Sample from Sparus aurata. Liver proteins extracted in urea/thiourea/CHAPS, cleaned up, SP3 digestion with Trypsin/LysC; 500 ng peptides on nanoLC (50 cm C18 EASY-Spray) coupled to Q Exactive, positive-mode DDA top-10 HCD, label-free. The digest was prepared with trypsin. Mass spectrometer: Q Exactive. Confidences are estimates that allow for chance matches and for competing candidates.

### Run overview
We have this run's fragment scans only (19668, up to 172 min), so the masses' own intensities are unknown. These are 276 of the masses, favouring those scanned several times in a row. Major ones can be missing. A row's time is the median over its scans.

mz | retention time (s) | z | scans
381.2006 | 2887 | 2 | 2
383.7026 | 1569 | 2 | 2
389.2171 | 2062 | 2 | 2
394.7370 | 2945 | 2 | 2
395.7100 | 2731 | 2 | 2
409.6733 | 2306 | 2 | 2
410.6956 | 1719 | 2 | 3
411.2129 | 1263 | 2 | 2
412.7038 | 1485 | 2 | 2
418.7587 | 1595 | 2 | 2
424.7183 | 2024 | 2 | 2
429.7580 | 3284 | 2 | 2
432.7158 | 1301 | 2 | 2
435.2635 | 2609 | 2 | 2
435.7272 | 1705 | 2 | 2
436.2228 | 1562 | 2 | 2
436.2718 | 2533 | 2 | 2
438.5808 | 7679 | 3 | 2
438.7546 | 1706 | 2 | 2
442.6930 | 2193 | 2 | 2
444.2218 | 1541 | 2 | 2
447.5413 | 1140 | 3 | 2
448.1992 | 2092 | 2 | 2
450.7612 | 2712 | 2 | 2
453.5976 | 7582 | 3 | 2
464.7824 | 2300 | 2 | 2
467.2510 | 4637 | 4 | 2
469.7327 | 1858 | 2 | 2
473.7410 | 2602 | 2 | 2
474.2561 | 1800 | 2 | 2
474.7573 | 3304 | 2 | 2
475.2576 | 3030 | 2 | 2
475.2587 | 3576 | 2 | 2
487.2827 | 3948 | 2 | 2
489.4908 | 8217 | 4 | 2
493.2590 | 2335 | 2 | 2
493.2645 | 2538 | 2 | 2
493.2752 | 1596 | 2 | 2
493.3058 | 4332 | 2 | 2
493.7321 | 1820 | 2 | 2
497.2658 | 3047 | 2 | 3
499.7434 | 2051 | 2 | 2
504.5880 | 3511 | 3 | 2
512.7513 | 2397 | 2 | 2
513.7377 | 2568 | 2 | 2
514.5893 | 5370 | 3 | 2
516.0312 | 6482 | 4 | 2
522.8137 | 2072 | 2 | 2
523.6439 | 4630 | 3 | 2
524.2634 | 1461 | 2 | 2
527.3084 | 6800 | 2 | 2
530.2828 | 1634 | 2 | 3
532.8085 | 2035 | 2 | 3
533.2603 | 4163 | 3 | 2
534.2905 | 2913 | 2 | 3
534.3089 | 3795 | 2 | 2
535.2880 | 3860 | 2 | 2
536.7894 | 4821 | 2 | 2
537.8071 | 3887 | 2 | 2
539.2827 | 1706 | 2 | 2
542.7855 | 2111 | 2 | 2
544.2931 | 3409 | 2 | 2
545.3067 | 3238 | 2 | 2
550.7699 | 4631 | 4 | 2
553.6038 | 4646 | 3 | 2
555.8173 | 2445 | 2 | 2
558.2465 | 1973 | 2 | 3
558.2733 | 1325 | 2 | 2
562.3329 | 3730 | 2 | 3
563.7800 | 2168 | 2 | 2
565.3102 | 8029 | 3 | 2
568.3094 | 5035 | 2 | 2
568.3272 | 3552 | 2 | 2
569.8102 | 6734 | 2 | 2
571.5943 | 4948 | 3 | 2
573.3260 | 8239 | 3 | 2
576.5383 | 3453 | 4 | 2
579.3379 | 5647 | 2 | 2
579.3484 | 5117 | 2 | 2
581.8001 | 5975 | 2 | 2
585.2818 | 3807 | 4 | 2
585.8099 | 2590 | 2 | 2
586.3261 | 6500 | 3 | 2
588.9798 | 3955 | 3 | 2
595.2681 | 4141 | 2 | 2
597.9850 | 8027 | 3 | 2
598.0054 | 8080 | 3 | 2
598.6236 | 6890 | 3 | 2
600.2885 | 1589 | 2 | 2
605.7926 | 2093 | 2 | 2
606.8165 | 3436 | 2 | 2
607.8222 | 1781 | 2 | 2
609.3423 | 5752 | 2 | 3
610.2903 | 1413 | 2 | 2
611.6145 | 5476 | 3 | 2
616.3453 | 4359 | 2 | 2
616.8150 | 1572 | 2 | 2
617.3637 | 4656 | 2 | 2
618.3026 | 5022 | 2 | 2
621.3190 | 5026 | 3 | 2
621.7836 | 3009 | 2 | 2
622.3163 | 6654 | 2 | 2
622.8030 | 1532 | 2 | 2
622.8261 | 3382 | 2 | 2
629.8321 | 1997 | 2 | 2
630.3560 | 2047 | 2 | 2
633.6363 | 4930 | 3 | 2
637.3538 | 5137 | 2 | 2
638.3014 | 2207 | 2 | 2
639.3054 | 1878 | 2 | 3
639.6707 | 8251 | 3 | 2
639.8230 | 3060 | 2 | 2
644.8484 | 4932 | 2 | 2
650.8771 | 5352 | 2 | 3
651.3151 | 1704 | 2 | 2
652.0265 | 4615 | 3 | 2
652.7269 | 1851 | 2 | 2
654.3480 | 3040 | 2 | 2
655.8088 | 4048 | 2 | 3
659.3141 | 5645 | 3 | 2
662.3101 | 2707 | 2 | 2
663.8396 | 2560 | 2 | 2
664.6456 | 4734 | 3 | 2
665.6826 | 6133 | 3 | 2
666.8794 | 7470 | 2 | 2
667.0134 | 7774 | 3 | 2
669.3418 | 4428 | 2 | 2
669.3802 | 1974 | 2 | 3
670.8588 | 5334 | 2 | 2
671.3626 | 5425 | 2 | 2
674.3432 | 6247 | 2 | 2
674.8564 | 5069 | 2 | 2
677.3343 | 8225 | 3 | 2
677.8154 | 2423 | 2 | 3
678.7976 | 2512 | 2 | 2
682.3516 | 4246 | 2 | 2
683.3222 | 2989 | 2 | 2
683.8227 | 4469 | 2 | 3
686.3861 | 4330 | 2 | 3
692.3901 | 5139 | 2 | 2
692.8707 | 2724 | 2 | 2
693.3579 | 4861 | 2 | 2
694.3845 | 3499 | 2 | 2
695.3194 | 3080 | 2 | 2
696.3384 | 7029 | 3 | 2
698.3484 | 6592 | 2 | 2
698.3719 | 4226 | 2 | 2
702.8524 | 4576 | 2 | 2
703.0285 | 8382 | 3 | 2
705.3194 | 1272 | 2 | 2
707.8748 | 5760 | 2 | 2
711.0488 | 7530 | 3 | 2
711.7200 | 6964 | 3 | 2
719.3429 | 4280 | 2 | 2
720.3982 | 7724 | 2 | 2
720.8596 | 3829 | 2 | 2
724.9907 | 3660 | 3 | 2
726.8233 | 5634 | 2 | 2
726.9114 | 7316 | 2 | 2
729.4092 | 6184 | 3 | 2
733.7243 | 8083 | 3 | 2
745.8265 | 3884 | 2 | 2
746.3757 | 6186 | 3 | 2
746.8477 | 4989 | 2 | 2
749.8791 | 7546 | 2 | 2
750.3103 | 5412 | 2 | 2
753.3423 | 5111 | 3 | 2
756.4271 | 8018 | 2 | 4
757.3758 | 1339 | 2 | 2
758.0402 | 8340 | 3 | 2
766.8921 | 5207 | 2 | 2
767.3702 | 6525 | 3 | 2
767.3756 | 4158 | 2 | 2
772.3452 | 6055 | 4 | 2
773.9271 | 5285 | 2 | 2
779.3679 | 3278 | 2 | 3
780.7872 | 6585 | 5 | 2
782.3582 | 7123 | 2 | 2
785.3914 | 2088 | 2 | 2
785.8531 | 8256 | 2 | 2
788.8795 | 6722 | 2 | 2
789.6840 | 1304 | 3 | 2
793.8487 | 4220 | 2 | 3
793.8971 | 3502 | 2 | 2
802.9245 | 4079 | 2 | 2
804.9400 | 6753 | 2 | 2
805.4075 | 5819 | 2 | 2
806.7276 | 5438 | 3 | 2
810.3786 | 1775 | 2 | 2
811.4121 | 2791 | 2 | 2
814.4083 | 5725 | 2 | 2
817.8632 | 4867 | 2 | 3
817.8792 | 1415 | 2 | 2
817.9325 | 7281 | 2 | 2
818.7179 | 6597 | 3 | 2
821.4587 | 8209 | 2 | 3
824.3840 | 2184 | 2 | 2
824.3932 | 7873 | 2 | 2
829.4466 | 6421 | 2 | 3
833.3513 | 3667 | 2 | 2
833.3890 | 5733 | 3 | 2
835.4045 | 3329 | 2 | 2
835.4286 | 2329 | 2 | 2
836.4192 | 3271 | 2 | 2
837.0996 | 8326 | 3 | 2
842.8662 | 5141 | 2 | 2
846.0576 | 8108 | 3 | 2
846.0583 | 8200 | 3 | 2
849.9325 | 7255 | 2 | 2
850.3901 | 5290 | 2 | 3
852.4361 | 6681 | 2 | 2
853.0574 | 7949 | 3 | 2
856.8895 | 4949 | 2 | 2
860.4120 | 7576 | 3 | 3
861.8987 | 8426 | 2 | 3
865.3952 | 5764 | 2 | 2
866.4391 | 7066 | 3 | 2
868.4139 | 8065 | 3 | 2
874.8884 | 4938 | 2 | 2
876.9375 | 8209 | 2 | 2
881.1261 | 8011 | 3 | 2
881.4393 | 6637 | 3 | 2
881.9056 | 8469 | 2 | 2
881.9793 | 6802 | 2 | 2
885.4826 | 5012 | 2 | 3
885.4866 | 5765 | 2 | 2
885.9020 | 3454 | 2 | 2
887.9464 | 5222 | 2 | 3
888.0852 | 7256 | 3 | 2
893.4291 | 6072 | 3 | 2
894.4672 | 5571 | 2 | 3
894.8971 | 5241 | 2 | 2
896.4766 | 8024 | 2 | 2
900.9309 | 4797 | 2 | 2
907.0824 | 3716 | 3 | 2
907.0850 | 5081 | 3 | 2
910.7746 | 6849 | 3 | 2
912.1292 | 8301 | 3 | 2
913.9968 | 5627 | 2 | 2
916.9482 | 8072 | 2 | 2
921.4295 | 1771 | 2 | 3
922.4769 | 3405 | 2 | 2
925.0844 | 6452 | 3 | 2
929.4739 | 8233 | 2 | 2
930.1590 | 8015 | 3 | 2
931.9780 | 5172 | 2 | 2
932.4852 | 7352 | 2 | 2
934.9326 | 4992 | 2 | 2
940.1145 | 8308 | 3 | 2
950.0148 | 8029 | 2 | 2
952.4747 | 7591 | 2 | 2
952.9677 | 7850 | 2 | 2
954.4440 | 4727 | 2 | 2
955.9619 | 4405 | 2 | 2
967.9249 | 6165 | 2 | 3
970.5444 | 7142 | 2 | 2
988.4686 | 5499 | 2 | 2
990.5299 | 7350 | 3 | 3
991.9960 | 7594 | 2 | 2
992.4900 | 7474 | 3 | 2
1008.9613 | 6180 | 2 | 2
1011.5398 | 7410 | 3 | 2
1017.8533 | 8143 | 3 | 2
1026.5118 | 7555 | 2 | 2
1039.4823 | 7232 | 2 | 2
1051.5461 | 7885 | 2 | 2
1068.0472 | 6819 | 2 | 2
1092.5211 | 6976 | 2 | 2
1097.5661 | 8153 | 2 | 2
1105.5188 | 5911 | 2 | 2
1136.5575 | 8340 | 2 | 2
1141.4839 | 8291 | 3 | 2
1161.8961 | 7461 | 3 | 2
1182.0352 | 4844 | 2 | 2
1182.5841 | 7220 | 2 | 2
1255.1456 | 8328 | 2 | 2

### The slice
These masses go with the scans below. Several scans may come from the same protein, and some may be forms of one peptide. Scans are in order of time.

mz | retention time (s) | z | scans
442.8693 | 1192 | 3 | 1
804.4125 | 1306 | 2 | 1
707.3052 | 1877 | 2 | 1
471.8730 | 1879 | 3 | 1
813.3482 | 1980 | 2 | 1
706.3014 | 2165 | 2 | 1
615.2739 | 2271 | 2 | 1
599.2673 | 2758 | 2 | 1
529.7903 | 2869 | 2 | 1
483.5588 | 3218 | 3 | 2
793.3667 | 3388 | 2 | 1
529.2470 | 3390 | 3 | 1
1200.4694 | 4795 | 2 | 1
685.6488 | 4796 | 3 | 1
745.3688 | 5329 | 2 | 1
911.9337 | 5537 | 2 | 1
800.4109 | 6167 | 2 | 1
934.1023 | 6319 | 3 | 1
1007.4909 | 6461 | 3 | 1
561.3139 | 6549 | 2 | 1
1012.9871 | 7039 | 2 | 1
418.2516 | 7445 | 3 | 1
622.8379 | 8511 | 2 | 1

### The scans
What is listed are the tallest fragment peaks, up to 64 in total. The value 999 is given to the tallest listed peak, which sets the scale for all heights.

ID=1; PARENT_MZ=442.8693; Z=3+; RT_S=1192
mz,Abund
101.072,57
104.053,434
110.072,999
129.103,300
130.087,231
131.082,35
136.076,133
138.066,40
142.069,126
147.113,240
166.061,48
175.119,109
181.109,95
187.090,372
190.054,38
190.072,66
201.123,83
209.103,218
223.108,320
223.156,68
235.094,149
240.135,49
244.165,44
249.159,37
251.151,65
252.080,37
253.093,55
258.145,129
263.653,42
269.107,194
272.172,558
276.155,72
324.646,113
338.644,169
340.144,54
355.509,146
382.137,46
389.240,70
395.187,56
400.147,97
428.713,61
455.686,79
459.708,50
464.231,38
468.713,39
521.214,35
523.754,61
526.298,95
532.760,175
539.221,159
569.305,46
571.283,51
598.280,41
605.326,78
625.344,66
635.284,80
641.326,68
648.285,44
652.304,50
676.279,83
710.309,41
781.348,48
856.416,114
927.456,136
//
ID: MMHASQDHLEK
Estimated confidence: 0.99
From: Nucleoside diphosphate kinase (LOC115571334, A0A671VSM6)
Marked peaks: 110.07 (imm H) | 104.05 (imm M) | 129.10 (y1-H2O) | 147.11 (y1) | 130.09 (y1-NH3) | 209.10 (internal HA) | 269.11 (internal MH) | 532.76 (y9++) | 235.09 (a2) | 355.51 (y9+++) | 927.46 (y8) | 258.15 (y2-H2O) | 856.42 (y7) | 400.15 (b3) | 181.11 (internal HA-CO) | 526.30 (y4) | 276.16 (y2) | 389.24 (y3) | 223.16 (internal HL-CO) | 641.33 (y5) | 251.15 (internal HL) | 523.75 (y9-H2O++) | 428.71 (y7++) | 101.07 (imm Q) | 253.09 (internal DH) | 340.14 (internal MHA) | 382.14 (b3-H2O) | 263.65 (y4++) | 598.28 (y10++) | 464.23 (y8++)

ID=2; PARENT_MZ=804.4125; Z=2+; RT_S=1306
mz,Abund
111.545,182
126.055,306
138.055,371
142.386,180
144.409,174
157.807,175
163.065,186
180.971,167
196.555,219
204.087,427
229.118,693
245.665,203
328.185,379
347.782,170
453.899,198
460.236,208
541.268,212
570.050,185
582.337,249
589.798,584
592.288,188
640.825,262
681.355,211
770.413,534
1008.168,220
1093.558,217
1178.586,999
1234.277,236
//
ID: VEVTPSSHSTPAPAAR via the M+1 peak
Estimated confidence: 0.90
From: Spectrin beta chain (SPTBN1, A0A671WI59)
Marked peaks: 1178.59 (y12) | 229.12 (b2) | 589.80 (y12++) | 770.41 (y8) | 328.19 (b3) | 582.34 (y6) | 541.27 (y11++)

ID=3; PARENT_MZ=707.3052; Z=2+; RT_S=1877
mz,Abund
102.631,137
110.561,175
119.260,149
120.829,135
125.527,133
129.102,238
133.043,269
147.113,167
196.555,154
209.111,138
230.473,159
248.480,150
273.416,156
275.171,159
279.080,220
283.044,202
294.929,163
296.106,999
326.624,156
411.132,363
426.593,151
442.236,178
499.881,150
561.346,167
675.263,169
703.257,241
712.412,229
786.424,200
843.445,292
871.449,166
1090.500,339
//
ID: C[+57.0215]YSC[+57.0215]GGFGHIQK
Estimated confidence: 0.99
From: CCHC-type zinc finger, nucleic acid binding protein a (ZCCHC13, A0A671VZK3)
Marked peaks: 296.11 (a2) | 411.13 (b3) | 1090.50 (y10) | 843.45 (y8) | 133.04 (a1) | 129.10 (y1-H2O) | 786.42 (y7) | 147.11 (y1) | 275.17 (y2)

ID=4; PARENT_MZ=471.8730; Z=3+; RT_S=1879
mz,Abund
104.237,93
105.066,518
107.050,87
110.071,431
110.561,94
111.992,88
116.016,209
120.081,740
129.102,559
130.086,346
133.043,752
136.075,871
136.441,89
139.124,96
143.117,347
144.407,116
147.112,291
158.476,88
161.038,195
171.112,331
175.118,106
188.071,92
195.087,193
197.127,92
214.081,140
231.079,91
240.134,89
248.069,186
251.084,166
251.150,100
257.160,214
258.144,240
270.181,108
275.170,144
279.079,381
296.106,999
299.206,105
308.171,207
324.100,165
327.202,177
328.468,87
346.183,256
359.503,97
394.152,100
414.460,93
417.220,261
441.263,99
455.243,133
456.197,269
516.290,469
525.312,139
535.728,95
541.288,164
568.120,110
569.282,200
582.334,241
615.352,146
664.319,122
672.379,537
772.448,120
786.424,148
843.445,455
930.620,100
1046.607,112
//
Same neutral mass as scan 3, at another charge and at about the same time. Recurring here: scan 3's y1, y2, y7 and y8.
ID: C[+57.0215]YSC[+57.0215]GGFGHIQK
Estimated confidence: 0.99
From: CCHC-type zinc finger, nucleic acid binding protein a (ZCCHC13, A0A671VZK3)
Marked peaks: 296.11 (a2) | 136.08 (imm Y) | 133.04 (a1) | 120.08 (imm F) | 129.10 (y1-H2O) | 843.45 (y8) | 110.07 (imm H) | 130.09 (y1-NH3) | 147.11 (y1) | 582.33 (y5) | 258.14 (y2-NH3) | 257.16 (y2-H2O) | 308.17 (internal GHI) | 195.09 (internal GH) | 248.07 (internal SC[+57.0215]) | 324.10 (b2) | 786.42 (y7) | 275.17 (y2) | 525.31 (y4) | 251.15 (internal HI)

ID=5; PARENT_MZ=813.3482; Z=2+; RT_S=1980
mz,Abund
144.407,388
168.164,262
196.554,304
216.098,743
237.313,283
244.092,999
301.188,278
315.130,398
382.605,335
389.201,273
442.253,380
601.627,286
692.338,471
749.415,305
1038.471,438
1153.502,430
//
ID: NEASADSC[+57.0215]VSC[+57.0215]NALK
Estimated confidence: 0.90
From: E3 SUMO-protein ligase RanBP2 (RANBP2, A0A671X3V7)
Marked peaks: 244.09 (b2) | 216.10 (a2) | 692.34 (y6) | 1038.47 (y9) | 1153.50 (y10) | 315.13 (b3)

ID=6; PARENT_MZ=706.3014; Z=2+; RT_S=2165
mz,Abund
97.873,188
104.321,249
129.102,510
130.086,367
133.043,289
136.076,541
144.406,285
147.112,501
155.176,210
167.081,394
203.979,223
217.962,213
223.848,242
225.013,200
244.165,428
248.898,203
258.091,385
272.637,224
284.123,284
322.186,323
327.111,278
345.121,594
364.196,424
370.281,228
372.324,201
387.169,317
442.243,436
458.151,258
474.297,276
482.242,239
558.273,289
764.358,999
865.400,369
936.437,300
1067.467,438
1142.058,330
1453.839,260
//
ID: C[+57.0215]PSMATPADNYGK
Estimated confidence: 0.99
From: Betaine--homocysteine S-methyltransferase 1-like (LOC115582329, A0A671UW19)
Marked peaks: 764.36 (y7) | 345.12 (b3) | 136.08 (imm Y) | 129.10 (y1-H2O) | 147.11 (y1) | 1067.47 (y10) | 258.09 (b2) | 865.40 (y8) | 130.09 (y1-NH3) | 387.17 (internal PSMA) | 936.44 (y9) | 133.04 (a1) | 284.12 (internal PAD) | 327.11 (b3-H2O) | 458.15 (b4-H2O)

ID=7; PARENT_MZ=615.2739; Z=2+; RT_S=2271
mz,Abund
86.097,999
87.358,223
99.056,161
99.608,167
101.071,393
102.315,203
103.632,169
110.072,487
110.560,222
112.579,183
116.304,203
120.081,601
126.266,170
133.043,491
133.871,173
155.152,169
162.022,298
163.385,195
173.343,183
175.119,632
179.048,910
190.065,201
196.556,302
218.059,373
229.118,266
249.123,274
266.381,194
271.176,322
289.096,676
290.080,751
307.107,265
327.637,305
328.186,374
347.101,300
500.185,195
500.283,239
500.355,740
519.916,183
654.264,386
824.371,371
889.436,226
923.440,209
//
ID: C[+57.0215]GEIGHVAVQC[+57.0215]
Estimated confidence: 0.99
From: CCHC-type zinc finger, nucleic acid binding protein a (ZCCHC13, A0A671VZK3)
Marked peaks: 86.10 (imm L/I) | 179.05 (y1) | 290.08 (y2-NH3) | 289.10 (y2-H2O) | 133.04 (a1) | 110.07 (imm H) | 101.07 (imm Q) | 654.26 (b6) | 218.06 (b2) | 824.37 (b8) | 327.64 (b6++) | 347.10 (b3) | 307.11 (y2) | 923.44 (b9) | 190.07 (a2)

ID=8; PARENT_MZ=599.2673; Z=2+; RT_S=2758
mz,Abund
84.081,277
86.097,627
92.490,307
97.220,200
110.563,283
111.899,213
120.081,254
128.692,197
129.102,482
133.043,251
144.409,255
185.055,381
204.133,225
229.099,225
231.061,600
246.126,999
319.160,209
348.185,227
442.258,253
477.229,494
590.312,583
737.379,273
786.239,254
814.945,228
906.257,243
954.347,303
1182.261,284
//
ID: DDETFIESNK
Estimated confidence: 0.99
From: Hephaestin (CP, A0A671YT73)
Marked peaks: 86.10 (imm L/I) | 231.06 (b2) | 590.31 (y5) | 477.23 (y4) | 129.10 (y1-H2O) | 84.08 (imm K-NH3) | 737.38 (y6) | 120.08 (imm F) | 348.19 (y3)

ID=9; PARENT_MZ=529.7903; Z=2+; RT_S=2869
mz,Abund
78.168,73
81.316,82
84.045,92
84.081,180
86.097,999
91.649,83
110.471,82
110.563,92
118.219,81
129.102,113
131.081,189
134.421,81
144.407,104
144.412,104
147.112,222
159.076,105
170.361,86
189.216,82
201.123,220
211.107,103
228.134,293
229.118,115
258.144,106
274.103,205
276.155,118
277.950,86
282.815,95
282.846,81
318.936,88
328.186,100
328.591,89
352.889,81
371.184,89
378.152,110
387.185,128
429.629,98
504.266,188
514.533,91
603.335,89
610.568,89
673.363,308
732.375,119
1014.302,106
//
ID: LNVEVVEEK
Estimated confidence: 0.99
From: Vitamin K-dependent gamma-carboxylase (GGCX, A1KXW0)
Marked peaks: 86.10 (imm L/I) | 228.13 (b2) | 147.11 (y1) | 504.27 (y4) | 84.08 (imm K-NH3) | 387.19 (y3-H2O) | 732.38 (y6) | 276.16 (y2) | 129.10 (y1-H2O) | 258.14 (y2-H2O) | 211.11 (b2-NH3) | 328.19 (internal VEV) | 84.05 (imm E-H2O) | 603.34 (y5)

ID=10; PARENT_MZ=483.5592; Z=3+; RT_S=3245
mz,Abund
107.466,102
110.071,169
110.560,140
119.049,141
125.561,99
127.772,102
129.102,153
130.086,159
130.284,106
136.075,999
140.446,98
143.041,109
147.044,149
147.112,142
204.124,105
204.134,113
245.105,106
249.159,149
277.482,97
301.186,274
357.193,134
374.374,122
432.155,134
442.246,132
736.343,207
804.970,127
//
ID: YPGLHSFC[+57.0215]DAPGK
Estimated confidence: 0.90
From: Paraoxonase (LOC115567495, A0A671TVX3)
Marked peaks: 136.08 (imm Y) | 301.19 (y3) | 110.07 (imm H) | 130.09 (y1-NH3) | 129.10 (y1-H2O) | 147.11 (y1) | 204.13 (y2)

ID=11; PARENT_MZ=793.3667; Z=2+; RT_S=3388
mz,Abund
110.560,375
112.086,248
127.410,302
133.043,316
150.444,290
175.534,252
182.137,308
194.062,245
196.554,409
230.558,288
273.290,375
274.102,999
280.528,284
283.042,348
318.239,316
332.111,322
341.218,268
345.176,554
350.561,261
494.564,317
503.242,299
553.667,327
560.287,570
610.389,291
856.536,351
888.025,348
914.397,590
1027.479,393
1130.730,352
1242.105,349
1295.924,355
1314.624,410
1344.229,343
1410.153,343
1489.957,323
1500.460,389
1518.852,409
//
ID: TGDVWLGC[+57.0215]HPNAMK
Estimated confidence: 0.90
From: Paraoxonase (LOC115567495, A0A671TVX3)
Marked peaks: 274.10 (b3) | 914.40 (y8) | 560.29 (y5) | 1027.48 (y9) | 133.04 (imm C(cam))

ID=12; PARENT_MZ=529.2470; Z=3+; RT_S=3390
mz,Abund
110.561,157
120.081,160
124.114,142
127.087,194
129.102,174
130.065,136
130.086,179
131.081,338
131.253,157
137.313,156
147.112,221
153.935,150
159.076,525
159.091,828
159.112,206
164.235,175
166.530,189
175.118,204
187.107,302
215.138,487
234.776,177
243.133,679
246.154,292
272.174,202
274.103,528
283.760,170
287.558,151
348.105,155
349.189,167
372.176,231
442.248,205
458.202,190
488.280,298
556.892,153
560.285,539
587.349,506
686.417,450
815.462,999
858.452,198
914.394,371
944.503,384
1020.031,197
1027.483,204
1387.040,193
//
The same neutral mass as scan 11, in a different charge state and at about the same time. Recurring here: that scan's b3, y5, y8 and y9.
ID: TGDVWLGC[+57.0215]HPNAMK
Estimated confidence: 0.99
From: Paraoxonase (LOC115567495, A0A671TVX3)
Marked peaks: 159.09 (imm W) | 560.29 (y5) | 274.10 (b3) | 159.08 (b2) | 914.39 (y8) | 131.08 (a2) | 147.11 (y1) | 1027.48 (y9) | 458.20 (internal GDVW) | 130.09 (y1-NH3) | 129.10 (y1-H2O) | 349.19 (y3)
Likely co-fragmented peptide: IEEVVLEAR, charge 2, m/z 529.30; its peaks: 175.12 (y1) | 243.13 (b2) | 246.15 (y2) | 372.18 (b3) | 488.28 (y4) | 587.35 (y5) | 686.42 (y6) | 815.46 (y7) | 944.50 (y8)

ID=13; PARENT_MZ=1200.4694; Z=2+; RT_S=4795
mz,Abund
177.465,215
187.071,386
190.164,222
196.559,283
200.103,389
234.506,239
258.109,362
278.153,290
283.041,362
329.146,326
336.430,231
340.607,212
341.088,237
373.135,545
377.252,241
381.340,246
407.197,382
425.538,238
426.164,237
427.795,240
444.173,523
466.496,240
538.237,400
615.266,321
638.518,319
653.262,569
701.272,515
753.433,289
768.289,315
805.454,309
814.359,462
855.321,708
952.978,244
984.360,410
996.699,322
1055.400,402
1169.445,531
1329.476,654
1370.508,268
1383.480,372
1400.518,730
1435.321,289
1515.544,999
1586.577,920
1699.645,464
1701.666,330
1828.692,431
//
ID: ADADAQELADAC[+57.0215]NAESDDMEMK
Estimated confidence: 0.99
From: Annexin (ANXA6, A0A671U8B3)
Marked peaks: 1515.54 (y13) | 1586.58 (y14) | 1400.52 (y12) | 855.32 (y7) | 1329.48 (y11) | 653.26 (y5) | 373.14 (b4) | 1169.45 (y10) | 444.17 (b5) | 701.27 (b7) | 1699.65 (y15) | 814.36 (b8) | 1828.69 (y16) | 984.36 (y8) | 1055.40 (y9) | 538.24 (y4) | 200.10 (internal AQ) | 187.07 (b2) | 407.20 (y3) | 1383.48 (y12-NH3) | 258.11 (b3) | 329.15 (internal AQE) | 768.29 (y6) | 278.15 (y2) | 426.16 (b5-H2O)

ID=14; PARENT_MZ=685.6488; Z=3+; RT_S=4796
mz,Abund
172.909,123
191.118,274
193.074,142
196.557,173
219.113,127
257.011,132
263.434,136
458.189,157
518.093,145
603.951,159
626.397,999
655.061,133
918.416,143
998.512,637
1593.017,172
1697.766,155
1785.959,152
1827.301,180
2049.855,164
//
ID: FADDMEGYKPC[+57.0215]DPQIIR
Estimated confidence: 0.60
Other candidates: another sequence or form (0.40)
From: Spectrin beta chain (SPTBN1, A0A671WI59), if the peptide is right
Marked peaks: 626.40 (y5) | 998.51 (y8) | 191.12 (a2) | 219.11 (b2)

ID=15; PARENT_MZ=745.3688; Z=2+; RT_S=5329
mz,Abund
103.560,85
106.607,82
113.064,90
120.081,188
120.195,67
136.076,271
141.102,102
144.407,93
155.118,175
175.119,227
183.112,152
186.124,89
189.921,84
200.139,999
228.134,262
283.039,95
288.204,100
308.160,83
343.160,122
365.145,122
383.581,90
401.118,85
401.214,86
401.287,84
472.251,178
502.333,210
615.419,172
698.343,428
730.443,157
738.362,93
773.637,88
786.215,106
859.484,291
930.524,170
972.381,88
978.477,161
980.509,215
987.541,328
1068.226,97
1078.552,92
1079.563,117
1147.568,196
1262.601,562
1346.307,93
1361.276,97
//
ID: NIDC[+57.0215]GAEDITILR
Estimated confidence: 0.99
From: Paraoxonase (LOC115567495, A0A671TVX3)
Marked peaks: 200.14 (a2) | 1262.60 (y11) | 987.54 (y9) | 859.48 (y7) | 228.13 (b2) | 175.12 (y1) | 502.33 (y4) | 1147.57 (y10) | 615.42 (y5) | 930.52 (y8) | 730.44 (y6) | 343.16 (b3) | 288.20 (y2) | 401.29 (y3)

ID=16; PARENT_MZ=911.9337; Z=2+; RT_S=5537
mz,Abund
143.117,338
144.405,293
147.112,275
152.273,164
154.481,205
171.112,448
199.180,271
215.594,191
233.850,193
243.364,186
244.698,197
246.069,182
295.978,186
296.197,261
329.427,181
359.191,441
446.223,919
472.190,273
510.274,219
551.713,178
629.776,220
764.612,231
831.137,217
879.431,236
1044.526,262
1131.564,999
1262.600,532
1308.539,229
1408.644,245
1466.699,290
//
ID: VAADGFMSSNGINISPDK
Estimated confidence: 0.90
From: Paraoxonase (LOC115567495, A0A671TVX3)
Marked peaks: 1131.56 (y11) | 446.22 (y4) | 1262.60 (y12) | 171.11 (b2) | 359.19 (y3) | 143.12 (a2) | 1466.70 (y14) | 147.11 (y1) | 1044.53 (y10)

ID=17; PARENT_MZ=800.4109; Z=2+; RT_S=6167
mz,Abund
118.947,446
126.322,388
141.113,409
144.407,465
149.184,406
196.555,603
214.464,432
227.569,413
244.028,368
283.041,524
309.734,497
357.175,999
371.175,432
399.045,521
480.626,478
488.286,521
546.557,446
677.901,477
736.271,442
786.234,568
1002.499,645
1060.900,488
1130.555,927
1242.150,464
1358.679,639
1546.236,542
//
ID: IQDIQEQWAALER
Estimated confidence: 0.90
From: Spectrin beta chain (SPTBN1, A0A671WI59)
Marked peaks: 357.18 (b3) | 1130.56 (y9) | 1002.50 (y8) | 1358.68 (y11) | 488.29 (y4)

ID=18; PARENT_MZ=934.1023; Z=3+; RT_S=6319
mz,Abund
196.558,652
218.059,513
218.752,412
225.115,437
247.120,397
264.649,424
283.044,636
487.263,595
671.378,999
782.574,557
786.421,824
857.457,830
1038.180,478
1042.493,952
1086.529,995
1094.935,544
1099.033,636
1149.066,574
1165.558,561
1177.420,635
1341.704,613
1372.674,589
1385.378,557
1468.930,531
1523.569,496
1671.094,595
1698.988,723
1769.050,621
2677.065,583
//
ID: SAGC[+57.0215]EVIGC[+57.0215]SVDSHFSHLAWINTPR
Estimated confidence: 0.90
From: Peroxiredoxin-1 (prdx2, A0A671XQC7)
Marked peaks: 1042.49 (y18++) | 857.46 (y7) | 786.42 (y6) | 1099.03 (y19++) | 1341.70 (y11) | 487.26 (y4)

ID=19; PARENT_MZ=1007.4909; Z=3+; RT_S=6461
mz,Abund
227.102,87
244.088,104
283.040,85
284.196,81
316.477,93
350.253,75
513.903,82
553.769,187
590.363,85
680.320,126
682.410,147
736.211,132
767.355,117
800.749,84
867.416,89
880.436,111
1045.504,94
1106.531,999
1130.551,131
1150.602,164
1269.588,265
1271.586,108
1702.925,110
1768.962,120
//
ID: AVLPLTSPDQQPSASC[+57.0215]VYPEISSTSTER
Estimated confidence: 0.90
From: Vitamin K-dependent gamma-carboxylase (GGCX, A1KXW0)
Marked peaks: 1106.53 (y10) | 1269.59 (y11) | 553.77 (y10++) | 1150.60 (b11) | 682.41 (b7) | 680.32 (y6) | 767.36 (y7) | 880.44 (y8) | 227.10 (internal PE) | 284.20 (b3)

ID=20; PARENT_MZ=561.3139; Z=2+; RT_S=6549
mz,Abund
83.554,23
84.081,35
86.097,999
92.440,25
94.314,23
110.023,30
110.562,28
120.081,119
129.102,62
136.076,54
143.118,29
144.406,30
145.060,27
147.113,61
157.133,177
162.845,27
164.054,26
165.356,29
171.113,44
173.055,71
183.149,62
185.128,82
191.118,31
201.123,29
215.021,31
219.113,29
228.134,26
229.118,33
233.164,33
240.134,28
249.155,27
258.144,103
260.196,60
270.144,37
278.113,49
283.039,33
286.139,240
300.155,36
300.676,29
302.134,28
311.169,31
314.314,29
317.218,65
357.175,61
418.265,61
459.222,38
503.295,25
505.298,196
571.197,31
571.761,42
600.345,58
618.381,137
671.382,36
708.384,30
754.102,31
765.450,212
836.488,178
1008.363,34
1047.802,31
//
ID: DGLAFISTGLK
Estimated confidence: 0.99
From: Paraoxonase (LOC115567495, A0A671TVX3)
Marked peaks: 86.10 (imm L/I) | 286.14 (b3) | 765.45 (y7) | 505.30 (y5) | 836.49 (y8) | 157.13 (internal LA-CO) | 618.38 (y6) | 120.08 (imm F) | 258.14 (a3) | 185.13 (internal LA) | 173.06 (b2) | 317.22 (y3) | 129.10 (y1-H2O) | 147.11 (y1) | 357.18 (b4) | 418.27 (y4) | 260.20 (y2) | 171.11 (internal GL) | 84.08 (imm K-NH3) | 191.12 (internal AF-CO) | 143.12 (internal GL-CO) | 219.11 (internal AF) | 201.12 (internal IS) | 145.06 (a2)

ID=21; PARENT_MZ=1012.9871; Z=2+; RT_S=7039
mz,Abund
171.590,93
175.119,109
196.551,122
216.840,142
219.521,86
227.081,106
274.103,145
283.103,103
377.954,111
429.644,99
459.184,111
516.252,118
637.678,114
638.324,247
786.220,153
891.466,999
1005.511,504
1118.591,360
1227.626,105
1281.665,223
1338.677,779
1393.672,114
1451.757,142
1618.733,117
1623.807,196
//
ID: DGQTGDIGYLNPGVFTQSR
Estimated confidence: 0.99
From: Vitamin K-dependent gamma-carboxylase (GGCX, A1KXW0)
Marked peaks: 891.47 (y8) | 1338.68 (y12) | 1005.51 (y9) | 1118.59 (y10) | 638.32 (y5) | 1281.67 (y11) | 1623.81 (y15) | 274.10 (internal TGD) | 1451.76 (y13) | 1618.73 (b16-NH3) | 459.18 (b5) | 175.12 (y1) | 283.10 (b3-H2O)

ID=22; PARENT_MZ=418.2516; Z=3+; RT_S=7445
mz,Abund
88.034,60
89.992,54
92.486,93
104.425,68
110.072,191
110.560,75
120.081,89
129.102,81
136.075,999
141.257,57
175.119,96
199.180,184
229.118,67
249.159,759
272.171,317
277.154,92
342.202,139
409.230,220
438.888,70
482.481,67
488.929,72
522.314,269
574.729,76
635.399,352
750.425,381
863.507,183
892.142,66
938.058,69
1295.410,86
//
ID: IYILDLLHPR
Estimated confidence: 0.99
From: Paraoxonase (LOC115567495, A0A671TVX3)
Marked peaks: 136.08 (imm Y) | 249.16 (a2) | 750.43 (y6) | 635.40 (y5) | 272.17 (y2) | 522.31 (y4) | 409.23 (y3) | 110.07 (imm H) | 863.51 (y7) | 342.20 (internal ILD) | 175.12 (y1) | 277.15 (b2) | 229.12 (internal LD)

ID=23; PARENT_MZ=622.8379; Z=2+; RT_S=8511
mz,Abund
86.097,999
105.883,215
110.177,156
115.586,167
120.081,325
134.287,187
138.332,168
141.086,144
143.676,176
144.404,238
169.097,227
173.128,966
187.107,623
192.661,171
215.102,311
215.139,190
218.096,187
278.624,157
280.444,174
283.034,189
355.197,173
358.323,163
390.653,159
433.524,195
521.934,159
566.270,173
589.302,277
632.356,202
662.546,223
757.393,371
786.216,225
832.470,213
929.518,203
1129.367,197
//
ID: DVTPSLWWLK
Estimated confidence: 0.90
From: Si:ch211-117n7.7 (LOC115597206, A0A671XLF6)
Marked peaks: 86.10 (imm L/I) | 187.11 (a2) | 215.10 (b2) | 832.47 (y6) | 929.52 (y7) | 632.36 (y4)

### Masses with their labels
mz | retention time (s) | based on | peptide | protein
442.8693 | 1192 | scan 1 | MMHASQDHLEK | Nucleoside diphosphate kinase (A0A671VSM6)
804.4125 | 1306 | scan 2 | VEVTPSSHSTPAPAAR via the M+1 peak | SPTBN1
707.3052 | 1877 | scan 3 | C[+57.0215]YSC[+57.0215]GGFGHIQK | ZCCHC13
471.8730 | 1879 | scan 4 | C[+57.0215]YSC[+57.0215]GGFGHIQK | ZCCHC13
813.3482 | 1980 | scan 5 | NEASADSC[+57.0215]VSC[+57.0215]NALK | RANBP2
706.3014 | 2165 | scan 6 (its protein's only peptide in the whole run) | C[+57.0215]PSMATPADNYGK | Betaine--homocysteine S-methyltransferase 1-like (A0A671UW19) (rests on one peptide)
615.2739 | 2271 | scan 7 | C[+57.0215]GEIGHVAVQC[+57.0215] | ZCCHC13
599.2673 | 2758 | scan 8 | DDETFIESNK | Hephaestin (A0A671YT73)
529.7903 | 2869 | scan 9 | LNVEVVEEK | GGCX
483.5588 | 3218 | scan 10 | YPGLHSFC[+57.0215]DAPGK | Paraoxonase (A0A671TVX3)
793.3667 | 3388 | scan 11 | TGDVWLGC[+57.0215]HPNAMK | Paraoxonase (A0A671TVX3)
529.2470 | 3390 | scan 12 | TGDVWLGC[+57.0215]HPNAMK | Paraoxonase (A0A671TVX3)
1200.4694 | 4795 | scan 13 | ADADAQELADAC[+57.0215]NAESDDMEMK | ANXA6
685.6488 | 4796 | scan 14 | FADDMEGYKPC[+57.0215]DPQIIR (uncertain) | SPTBN1, if the peptide is right
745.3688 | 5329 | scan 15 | NIDC[+57.0215]GAEDITILR | Paraoxonase (A0A671TVX3)
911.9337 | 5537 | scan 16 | VAADGFMSSNGINISPDK | Paraoxonase (A0A671TVX3)
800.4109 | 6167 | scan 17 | IQDIQEQWAALER | SPTBN1
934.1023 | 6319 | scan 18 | SAGC[+57.0215]EVIGC[+57.0215]SVDSHFSHLAWINTPR | prdx2
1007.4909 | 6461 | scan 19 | AVLPLTSPDQQPSASC[+57.0215]VYPEISSTSTER | GGCX
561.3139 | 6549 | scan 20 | DGLAFISTGLK | Paraoxonase (A0A671TVX3)
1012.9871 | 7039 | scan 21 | DGQTGDIGYLNPGVFTQSR | GGCX
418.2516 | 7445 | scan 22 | IYILDLLHPR | Paraoxonase (A0A671TVX3)
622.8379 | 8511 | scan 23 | DVTPSLWWLK | Si:ch211-117n7.7 (A0A671XLF6)

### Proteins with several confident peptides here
- Scans 2 and 17: 2 peptides of Spectrin beta chain (SPTBN1, A0A671WI59). These scans cover residues 747-759 and 2324-2339 of its 2374 residues. Scan 14 may belong here too.
- Scans 3, 4 and 7: 2 peptides of CCHC-type zinc finger, nucleic acid binding protein a (ZCCHC13, A0A671VZK3). These scans cover residues 112-123 and 133-143 of its 170 residues.
- Scans 9, 19 and 21: 3 peptides of Vitamin K-dependent gamma-carboxylase (GGCX, A1KXW0). These scans cover residues 333-360, 433-451 and 576-584 of its 763 residues.
- Scans 10, 11, 12, 15, 16, 20 and 22: 6 peptides of Paraoxonase (LOC115567495, A0A671TVX3). These scans cover residues 49-95, 215-232 and 277-290 of its 356 residues.